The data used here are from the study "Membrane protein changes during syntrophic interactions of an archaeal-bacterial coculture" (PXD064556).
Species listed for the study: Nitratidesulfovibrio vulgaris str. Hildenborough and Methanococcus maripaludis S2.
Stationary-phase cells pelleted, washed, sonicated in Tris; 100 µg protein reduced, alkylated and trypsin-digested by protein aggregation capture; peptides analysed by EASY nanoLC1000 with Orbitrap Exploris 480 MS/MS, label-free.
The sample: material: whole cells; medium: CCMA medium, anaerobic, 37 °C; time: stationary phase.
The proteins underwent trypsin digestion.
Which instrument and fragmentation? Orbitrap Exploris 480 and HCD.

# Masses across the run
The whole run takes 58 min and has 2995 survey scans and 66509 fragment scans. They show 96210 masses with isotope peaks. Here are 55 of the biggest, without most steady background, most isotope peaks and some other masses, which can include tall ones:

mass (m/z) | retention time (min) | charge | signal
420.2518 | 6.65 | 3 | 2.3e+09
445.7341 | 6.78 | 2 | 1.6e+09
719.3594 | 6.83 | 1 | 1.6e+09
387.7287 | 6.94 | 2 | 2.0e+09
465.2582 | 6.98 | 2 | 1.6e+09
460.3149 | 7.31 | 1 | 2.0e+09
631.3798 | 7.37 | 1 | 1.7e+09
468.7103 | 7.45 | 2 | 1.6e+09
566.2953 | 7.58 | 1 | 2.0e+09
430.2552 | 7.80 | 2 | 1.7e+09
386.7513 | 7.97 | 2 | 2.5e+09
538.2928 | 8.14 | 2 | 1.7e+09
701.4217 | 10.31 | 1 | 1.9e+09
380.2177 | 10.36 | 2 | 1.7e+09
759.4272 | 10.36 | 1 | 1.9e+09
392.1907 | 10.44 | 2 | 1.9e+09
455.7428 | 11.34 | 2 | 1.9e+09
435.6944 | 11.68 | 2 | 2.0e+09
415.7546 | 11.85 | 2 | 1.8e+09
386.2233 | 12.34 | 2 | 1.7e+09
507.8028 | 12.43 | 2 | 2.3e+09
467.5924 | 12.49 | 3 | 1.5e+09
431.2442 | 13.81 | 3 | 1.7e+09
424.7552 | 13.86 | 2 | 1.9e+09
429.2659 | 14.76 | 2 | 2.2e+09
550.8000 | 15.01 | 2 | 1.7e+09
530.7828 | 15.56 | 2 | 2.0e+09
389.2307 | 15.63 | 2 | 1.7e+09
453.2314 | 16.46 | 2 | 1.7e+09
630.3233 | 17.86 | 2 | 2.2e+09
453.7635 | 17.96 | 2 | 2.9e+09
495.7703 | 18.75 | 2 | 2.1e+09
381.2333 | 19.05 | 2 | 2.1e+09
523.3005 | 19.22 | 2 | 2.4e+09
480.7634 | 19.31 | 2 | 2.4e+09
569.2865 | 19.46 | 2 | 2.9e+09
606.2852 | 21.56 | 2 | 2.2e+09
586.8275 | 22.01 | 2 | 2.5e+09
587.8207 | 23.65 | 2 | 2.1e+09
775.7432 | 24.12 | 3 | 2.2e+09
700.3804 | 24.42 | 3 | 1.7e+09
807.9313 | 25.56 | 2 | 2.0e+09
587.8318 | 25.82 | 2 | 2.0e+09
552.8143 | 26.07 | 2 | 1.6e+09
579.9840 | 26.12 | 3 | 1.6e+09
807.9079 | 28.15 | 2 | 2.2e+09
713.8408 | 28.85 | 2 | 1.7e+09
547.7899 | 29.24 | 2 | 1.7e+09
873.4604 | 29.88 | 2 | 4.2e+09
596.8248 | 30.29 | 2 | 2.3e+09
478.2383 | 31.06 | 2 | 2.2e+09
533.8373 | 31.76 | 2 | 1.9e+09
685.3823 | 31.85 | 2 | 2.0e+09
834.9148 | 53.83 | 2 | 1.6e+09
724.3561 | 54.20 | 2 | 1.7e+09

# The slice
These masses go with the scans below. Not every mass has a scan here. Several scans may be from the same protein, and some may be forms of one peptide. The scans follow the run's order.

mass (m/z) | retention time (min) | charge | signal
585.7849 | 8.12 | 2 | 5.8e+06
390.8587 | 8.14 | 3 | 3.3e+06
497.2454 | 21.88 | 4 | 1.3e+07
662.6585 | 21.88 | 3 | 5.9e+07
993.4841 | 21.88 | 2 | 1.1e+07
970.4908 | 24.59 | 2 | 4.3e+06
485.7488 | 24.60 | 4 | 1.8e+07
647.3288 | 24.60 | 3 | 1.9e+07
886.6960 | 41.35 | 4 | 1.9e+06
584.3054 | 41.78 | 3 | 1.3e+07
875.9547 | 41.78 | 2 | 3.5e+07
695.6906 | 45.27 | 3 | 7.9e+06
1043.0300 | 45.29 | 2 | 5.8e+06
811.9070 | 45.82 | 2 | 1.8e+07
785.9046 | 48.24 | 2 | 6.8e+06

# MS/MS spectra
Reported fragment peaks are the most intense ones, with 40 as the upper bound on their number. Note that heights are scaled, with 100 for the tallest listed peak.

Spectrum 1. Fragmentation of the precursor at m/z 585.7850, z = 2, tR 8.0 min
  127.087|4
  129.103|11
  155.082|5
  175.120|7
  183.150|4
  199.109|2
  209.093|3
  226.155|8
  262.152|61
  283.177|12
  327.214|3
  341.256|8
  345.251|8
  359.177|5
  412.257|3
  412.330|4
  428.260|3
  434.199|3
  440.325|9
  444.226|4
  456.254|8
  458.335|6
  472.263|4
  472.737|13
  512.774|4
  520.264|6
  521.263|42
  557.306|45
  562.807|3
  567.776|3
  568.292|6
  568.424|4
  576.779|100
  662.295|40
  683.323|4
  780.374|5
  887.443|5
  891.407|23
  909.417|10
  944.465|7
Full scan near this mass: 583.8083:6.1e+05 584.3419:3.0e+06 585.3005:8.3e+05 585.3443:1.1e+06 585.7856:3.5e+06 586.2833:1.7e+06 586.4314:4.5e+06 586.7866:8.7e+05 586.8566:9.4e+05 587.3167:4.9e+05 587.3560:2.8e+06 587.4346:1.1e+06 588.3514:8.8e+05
Peaks accounted for:
175.120  y1 +R
262.152  y2 +S
434.199  y4 +GD
662.295  y6 +PM
887.443  y8 +PK
444.226  y8^2
944.465  y9 +G
472.737  y9^2
521.263  y10^2 +P
909.417  b9
209.093  b2-18
891.407  b9-18
199.109  a2
576.779  precursor-18^2
127.087  int(PG-28)
155.082  int(PG)
226.155  int(PK)
283.177  int(GPK)
Potential peptides:
#1 EPGPKPMGDSR | near certain, 99%

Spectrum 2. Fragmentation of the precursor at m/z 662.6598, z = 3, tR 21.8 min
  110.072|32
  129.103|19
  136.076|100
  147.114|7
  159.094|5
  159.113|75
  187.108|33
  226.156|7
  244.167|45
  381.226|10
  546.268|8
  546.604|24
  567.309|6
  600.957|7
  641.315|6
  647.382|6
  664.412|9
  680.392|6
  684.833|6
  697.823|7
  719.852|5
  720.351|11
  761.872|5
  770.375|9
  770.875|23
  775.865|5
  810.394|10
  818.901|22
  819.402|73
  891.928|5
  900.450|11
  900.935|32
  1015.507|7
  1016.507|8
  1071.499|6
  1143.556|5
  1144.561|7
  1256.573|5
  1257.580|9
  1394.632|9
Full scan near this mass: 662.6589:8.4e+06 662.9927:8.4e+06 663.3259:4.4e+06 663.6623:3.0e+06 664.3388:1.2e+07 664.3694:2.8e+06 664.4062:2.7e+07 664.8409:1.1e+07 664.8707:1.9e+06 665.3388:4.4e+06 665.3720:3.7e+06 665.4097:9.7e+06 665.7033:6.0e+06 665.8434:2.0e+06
Peaks accounted for:
147.114  y1 +K
244.167  y2 +P
381.226  y3 +H
567.309  y4 +W
680.392  y5 +L
1015.507  y8 +DGY
1143.556  y9 +Q
719.852  y12^2 +ASH
770.375  y13^2 +T
818.901  y14^2 +P
546.268  y14^3
187.108  b2 +SV
129.103  y1-18
226.156  y2-18
810.394  y14-17^2
891.928  y15-17^2
159.113  a2
110.072  imm H
136.076  imm Y
159.094  imm W
1016.507  y8 iso1
1144.561  y9 iso1
Potential peptides:
#1 SVYPTASHQDGYLWHPK | near certain, 99%

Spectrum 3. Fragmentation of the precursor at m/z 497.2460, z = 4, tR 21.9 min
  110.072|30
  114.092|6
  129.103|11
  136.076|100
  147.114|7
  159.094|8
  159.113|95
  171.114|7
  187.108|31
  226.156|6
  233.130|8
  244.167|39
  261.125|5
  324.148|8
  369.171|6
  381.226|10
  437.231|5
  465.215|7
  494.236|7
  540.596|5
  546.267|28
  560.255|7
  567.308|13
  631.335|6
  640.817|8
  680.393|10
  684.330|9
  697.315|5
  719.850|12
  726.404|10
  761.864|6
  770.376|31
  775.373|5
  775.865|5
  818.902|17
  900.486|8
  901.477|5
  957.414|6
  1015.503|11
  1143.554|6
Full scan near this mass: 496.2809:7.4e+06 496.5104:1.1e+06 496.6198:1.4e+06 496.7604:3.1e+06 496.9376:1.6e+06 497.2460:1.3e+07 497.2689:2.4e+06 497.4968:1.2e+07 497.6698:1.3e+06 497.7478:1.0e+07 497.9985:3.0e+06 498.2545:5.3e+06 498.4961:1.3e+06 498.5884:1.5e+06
Same neutral mass as scan 2, in a different charge state and at about the same time. The peaks in common include scan 2's y4, y5, y8, y9, y12^2, y13^2, y14^2 and y14^3.
Peaks accounted for:
147.114  y1 +K
244.167  y2 +P
381.226  y3 +H
567.308  y4 +W
680.393  y5 +L
900.486  y7 +GY
1015.503  y8 +D
1143.554  y9 +Q
640.817  y10^2 +H
684.330  y11^2 +S
719.850  y12^2 +A
770.376  y13^2 +T
818.902  y14^2 +P
546.267  y14^3
187.108  b2 +SV
129.103  y1-18
226.156  y2-18
761.864  y13-17^2
159.113  a2
233.130  int(YP-28)
261.125  int(YP)
324.148  int(WH)
437.231  int(LWH)
494.236  int(PTASH)
110.072  imm H
136.076  imm Y
159.094  imm W
Potential peptides:
#1 SVYPTASHQDGYLWHPK | near certain, 99%

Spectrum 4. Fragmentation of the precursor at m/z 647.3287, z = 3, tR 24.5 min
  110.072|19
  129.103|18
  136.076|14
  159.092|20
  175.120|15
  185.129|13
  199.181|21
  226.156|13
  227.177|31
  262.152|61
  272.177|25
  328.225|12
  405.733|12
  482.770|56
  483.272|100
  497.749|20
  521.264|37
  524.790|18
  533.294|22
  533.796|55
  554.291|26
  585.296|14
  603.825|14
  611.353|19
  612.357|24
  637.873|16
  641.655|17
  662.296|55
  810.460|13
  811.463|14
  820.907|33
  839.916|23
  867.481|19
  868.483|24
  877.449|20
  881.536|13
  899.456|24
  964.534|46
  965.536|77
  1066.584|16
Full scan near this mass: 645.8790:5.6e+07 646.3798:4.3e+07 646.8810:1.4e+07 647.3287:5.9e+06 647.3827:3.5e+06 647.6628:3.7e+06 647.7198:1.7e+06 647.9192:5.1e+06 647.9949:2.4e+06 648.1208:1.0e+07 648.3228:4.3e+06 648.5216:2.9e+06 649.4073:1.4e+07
Relative to scan 1, this peptide measures about 769.41 Da heavier. Shared peaks include scan 1's y1, y2, y6 and y10^2.
Peaks accounted for:
175.120  y1 +R
262.152  y2 +S
662.296  y6
521.264  y10^2
820.907  y14^2
877.449  y15^2 +L
899.456  b6
839.916  b14^2
272.177  a2
641.655  precursor-17^3
159.092  imm W
Potential peptides:
#1 WLQWREPGPKPMGDSR | very likely, 90%

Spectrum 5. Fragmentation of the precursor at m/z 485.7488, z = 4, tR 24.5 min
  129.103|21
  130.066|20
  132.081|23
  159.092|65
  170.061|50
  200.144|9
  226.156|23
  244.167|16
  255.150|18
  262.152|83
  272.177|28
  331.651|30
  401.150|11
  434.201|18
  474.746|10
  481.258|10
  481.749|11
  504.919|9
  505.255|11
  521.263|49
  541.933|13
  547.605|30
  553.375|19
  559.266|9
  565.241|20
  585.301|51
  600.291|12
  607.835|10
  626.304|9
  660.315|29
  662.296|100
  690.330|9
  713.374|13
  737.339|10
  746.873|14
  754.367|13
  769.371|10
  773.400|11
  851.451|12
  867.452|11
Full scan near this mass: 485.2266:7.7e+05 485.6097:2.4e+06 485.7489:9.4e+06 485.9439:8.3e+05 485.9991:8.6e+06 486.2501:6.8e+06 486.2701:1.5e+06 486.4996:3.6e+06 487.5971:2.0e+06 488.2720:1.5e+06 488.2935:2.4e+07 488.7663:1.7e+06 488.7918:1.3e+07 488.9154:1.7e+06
Same neutral mass as scan 4, at another charge and at about the same time. Shared peaks include that scan's y2, y6 and y10^2.
Peaks accounted for:
262.152  y2 +SR
434.201  y4 +GD
565.241  y5 +M
662.296  y6 +P
331.651  y6^2
521.263  y10^2
504.919  y13^3 +WRE
547.605  y14^3 +Q
585.301  y15^3 +L
773.400  b13-18^2
272.177  a2
226.156  int(PK)
401.150  int(PMGD)
600.291  int(QWRE)
159.092  imm W
505.255  y13^3 iso1
Potential peptides:
#1 WLQWREPGPKPMGDSR | near certain, 99%

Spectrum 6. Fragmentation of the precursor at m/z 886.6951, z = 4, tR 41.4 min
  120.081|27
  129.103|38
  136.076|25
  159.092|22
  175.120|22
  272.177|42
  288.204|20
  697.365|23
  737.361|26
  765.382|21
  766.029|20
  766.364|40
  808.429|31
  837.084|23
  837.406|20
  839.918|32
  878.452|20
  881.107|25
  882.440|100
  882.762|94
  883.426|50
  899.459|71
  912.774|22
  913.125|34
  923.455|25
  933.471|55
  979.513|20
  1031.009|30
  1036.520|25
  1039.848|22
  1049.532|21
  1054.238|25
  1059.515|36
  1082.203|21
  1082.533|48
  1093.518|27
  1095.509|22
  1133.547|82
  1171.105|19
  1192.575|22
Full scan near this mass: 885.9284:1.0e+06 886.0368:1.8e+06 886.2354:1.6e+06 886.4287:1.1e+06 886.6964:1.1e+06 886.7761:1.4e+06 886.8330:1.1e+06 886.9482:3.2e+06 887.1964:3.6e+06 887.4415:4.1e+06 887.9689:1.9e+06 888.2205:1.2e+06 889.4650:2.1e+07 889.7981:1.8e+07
Compared with scan 4, this peptide measures about 1603.79 Da heavier. Shared peaks include scan 4's b6, b14^2 and y1.
Peaks accounted for:
175.120  y1 +R
288.204  y2 +I
808.429  y6
923.455  y7 +D
933.471  y16^2
1133.547  y20^2
882.440  y24^3
1082.203  y28^3
899.459  b6
839.918  b14^2
883.426  b15^2 +S
766.029  b20^3
912.774  b24^3
272.177  a2
136.076  imm Y
159.092  imm W
766.364  b20^3 iso1
1082.533  y28^3 iso1
Potential peptides:
#1 WLQWREPGPKPMGDSRSDGDIVLDLYDEIR | very likely, 90%

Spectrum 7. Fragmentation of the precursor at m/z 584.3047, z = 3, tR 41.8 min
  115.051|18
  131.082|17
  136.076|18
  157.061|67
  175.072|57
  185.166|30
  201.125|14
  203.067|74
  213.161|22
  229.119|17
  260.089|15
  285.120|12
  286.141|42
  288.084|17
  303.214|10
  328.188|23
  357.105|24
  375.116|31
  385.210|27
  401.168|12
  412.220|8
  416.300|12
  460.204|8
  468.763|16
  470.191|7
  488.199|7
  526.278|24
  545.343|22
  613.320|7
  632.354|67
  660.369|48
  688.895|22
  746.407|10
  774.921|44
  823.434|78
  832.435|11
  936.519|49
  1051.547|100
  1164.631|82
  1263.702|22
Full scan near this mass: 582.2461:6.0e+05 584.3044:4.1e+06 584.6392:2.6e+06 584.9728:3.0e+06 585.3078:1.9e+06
Peaks accounted for:
303.214  y2 +RK
416.300  y3 +I
545.343  y4 +E
660.369  y5 +D
823.434  y6 +Y
412.220  y6^2
936.519  y7 +L
468.763  y7^2
1051.547  y8 +D
526.278  y8^2
1164.631  y9 +L
1263.702  y10 +V
632.354  y10^2
688.895  y11^2 +I
746.407  y12^2 +D
774.921  y13^2 +G
832.435  y14^2 +D
203.067  b2 +SD
260.089  b3 +G
375.116  b4 +D
488.199  b5 +I
357.105  b4-18
470.191  b5-18
175.072  a2
460.204  a5
185.166  int(IV-28)
201.125  int(DI-28)
213.161  int(IV)
229.119  int(DI)
286.141  int(GDI)
288.084  int(DGD)
328.188  int(DIV)
385.210  int(GDIV)
401.168  int(DGDI)
136.076  imm Y
Potential peptides:
#1 SDGDIVLDLYDEIRK | near certain, 99%

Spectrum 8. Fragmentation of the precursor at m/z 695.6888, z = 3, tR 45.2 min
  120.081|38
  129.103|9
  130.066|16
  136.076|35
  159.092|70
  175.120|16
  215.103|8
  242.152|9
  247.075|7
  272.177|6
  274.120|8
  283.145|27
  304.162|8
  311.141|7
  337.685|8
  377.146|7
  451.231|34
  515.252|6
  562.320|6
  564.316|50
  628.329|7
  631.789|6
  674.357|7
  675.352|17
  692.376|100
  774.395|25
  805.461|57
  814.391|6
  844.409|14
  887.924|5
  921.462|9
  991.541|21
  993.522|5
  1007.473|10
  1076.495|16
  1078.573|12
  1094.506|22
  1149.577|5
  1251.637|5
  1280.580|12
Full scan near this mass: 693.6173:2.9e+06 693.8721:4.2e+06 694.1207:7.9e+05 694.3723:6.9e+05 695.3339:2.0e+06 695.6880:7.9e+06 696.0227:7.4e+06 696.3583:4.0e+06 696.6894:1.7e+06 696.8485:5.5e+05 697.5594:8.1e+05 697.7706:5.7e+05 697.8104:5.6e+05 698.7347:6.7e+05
Peaks accounted for:
175.120  y1 +R
304.162  y2 +E
451.231  y3 +F
564.316  y4 +I
692.376  y5 +Q
805.461  y6 +L
991.541  y7 +W
1078.573  y8 +S
215.103  b2 +VD
515.252  b5 +DGK
628.329  b6 +I
844.409  b8 +TD
1007.473  b9 +Y
1094.506  b10 +S
1280.580  b11 +W
675.352  y5-17
337.685  y5-18^2
1076.495  b10-18
631.789  b11-18^2
242.152  int(LQ)
274.120  int(SW)
120.081  imm F
136.076  imm Y
159.092  imm W
Potential peptides:
#1 VDDGKITDYSWLQIFER | near certain, 99%

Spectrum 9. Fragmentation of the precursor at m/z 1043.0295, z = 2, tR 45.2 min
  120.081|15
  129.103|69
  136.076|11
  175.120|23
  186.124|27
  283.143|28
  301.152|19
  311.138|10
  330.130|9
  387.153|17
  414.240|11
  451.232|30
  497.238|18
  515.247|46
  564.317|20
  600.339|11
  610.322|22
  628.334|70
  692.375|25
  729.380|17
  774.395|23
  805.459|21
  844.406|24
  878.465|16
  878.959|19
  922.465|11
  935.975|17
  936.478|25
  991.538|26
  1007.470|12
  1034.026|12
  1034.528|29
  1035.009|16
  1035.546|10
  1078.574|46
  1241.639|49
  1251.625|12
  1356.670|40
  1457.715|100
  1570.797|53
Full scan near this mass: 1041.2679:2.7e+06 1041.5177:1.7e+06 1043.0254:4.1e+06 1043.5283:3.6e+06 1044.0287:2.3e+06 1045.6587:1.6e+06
Same neutral mass as scan 8, in a different charge state and at about the same time. Shared peaks include that scan's b9, y1, y3, y4, y5, y6, y7 and y8.
Peaks accounted for:
175.120  y1 +R
451.232  y3 +FE
564.317  y4 +I
692.375  y5 +Q
805.459  y6 +L
991.538  y7 +W
1078.574  y8 +S
1241.639  y9 +Y
1356.670  y10 +D
1457.715  y11 +T
1570.797  y12 +I
878.465  y14^2 +GK
935.975  y15^2 +D
330.130  b3 +VDD
387.153  b4 +G
515.247  b5 +K
628.334  b6 +I
729.380  b7 +T
844.406  b8 +D
1007.470  b9 +Y
497.238  b5-18
610.322  b6-18
600.339  a6
1034.026  precursor-18^2
186.124  int(GK)
301.152  int(DGK)
414.240  int(DGKI)
120.081  imm F
136.076  imm Y
936.478  y15^2 iso1
Potential peptides:
#1 VDDGKITDYSWLQIFER | near certain, 99%

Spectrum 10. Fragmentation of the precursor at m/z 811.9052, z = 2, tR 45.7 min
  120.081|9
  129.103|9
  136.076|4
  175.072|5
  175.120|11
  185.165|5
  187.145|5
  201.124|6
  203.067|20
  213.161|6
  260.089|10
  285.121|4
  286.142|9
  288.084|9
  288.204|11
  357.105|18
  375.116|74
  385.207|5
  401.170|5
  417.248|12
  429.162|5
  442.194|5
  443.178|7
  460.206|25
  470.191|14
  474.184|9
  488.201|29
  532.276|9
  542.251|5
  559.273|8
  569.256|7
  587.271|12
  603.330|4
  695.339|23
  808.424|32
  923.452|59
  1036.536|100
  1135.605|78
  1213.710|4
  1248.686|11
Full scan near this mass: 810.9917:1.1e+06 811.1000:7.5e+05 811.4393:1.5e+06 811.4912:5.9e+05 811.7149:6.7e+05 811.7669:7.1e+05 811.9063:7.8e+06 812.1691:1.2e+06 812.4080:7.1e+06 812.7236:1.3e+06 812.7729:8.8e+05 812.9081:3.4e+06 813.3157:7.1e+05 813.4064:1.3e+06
Relative to scan 7, the neutral mass is about 128.10 Da lighter. Recurring here: scan 7's b2, b3, b4 and b5. Shifted by that mass: that scan's y2 to 175.120 (y1 here), y3 to 288.204 (y2 here), y4 to 417.248 (y3 here), y5 to 532.276 (y4 here), y6 to 695.339 (y5 here).
Peaks accounted for:
175.120  y1 +R
288.204  y2 +I
417.248  y3 +E
532.276  y4 +D
695.339  y5 +Y
808.424  y6 +L
923.452  y7 +D
1036.536  y8 +L
1135.605  y9 +V
1248.686  y10 +I
203.067  b2 +SD
260.089  b3 +G
375.116  b4 +D
488.201  b5 +I
587.271  b6 +V
357.105  b4-18
470.191  b5-18
569.256  b6-18
175.072  a2
460.206  a5
559.273  a6
185.165  int(IV-28)
213.161  int(IV)
286.142  int(GDI)
288.084  int(DGD)
401.170  int(DGDI)
136.076  imm Y
Potential peptides:
#1 SDGDIVLDLYDEIR | near certain, 99%

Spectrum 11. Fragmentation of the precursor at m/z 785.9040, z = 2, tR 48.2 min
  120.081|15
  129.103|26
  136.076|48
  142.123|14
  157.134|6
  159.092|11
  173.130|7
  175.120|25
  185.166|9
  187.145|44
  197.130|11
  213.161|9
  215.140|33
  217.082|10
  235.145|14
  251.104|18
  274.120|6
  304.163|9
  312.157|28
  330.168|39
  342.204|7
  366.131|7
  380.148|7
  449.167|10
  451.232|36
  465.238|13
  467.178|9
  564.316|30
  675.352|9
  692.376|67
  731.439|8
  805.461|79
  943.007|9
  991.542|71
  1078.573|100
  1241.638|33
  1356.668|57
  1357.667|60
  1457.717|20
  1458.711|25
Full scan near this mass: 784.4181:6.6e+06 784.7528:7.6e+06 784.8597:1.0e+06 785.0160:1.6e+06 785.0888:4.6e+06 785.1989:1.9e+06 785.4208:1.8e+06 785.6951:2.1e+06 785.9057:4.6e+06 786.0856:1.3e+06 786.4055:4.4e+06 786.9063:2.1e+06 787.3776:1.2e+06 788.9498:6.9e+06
Compared with scan 9, this peptide measures about 514.25 Da lighter. Shared peaks include scan 9's y4, y5, y6, y7, y8, y9, y10 and y11.
Peaks accounted for:
175.120  y1 +R
304.163  y2 +E
451.232  y3 +F
564.316  y4 +I
692.376  y5 +Q
805.461  y6 +L
991.542  y7 +W
1078.573  y8 +S
1241.638  y9 +Y
1356.668  y10 +D
1457.717  y11 +T
215.140  b2 +IT
330.168  b3 +D
675.352  y5-17
197.130  b2-18
312.157  b3-18
187.145  a2
217.082  int(TD)
251.104  int(YS)
274.120  int(SW)
366.131  int(DYS)
380.148  int(TDY)
467.178  int(TDYS)
120.081  imm F
136.076  imm Y
159.092  imm W
1357.667  y10 iso1
1458.711  y11 iso1
Potential peptides:
#1 ITDYSWLQIFER | near certain, 99%

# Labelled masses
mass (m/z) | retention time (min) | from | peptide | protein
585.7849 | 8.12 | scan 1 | EPGPKPMGDSR | fdnG-2
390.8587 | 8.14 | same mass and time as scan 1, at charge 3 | EPGPKPMGDSR | fdnG-2
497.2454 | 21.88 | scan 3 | SVYPTASHQDGYLWHPK | fdnG-2
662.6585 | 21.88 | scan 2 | SVYPTASHQDGYLWHPK | fdnG-2
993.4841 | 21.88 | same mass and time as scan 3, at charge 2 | SVYPTASHQDGYLWHPK | fdnG-2
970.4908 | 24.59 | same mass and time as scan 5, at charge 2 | WLQWREPGPKPMGDSR | fdnG-2
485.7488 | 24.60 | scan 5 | WLQWREPGPKPMGDSR | fdnG-2
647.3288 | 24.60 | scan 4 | WLQWREPGPKPMGDSR | fdnG-2
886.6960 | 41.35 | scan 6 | WLQWREPGPKPMGDSRSDGDIVLDLYDEIR | fdnG-2
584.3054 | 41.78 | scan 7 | SDGDIVLDLYDEIRK | fdnG-2
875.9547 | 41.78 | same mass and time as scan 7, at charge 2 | SDGDIVLDLYDEIRK | fdnG-2
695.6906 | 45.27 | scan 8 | VDDGKITDYSWLQIFER | fdnG-2
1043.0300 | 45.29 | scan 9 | VDDGKITDYSWLQIFER | fdnG-2
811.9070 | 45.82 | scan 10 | SDGDIVLDLYDEIR | fdnG-2
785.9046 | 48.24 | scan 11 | ITDYSWLQIFER | fdnG-2

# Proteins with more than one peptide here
- Scans 1, 2, 3, 4, 5, 6, 7, 8, 9, 10 and 11: 8 peptides of Formate dehydrogenase, alpha subunit, selenocysteine-containing (fdnG-2, Q728X0, Nitratidesulfovibrio vulgaris). These scans cover residues 505-538 and 623-653 of its 1003 residues.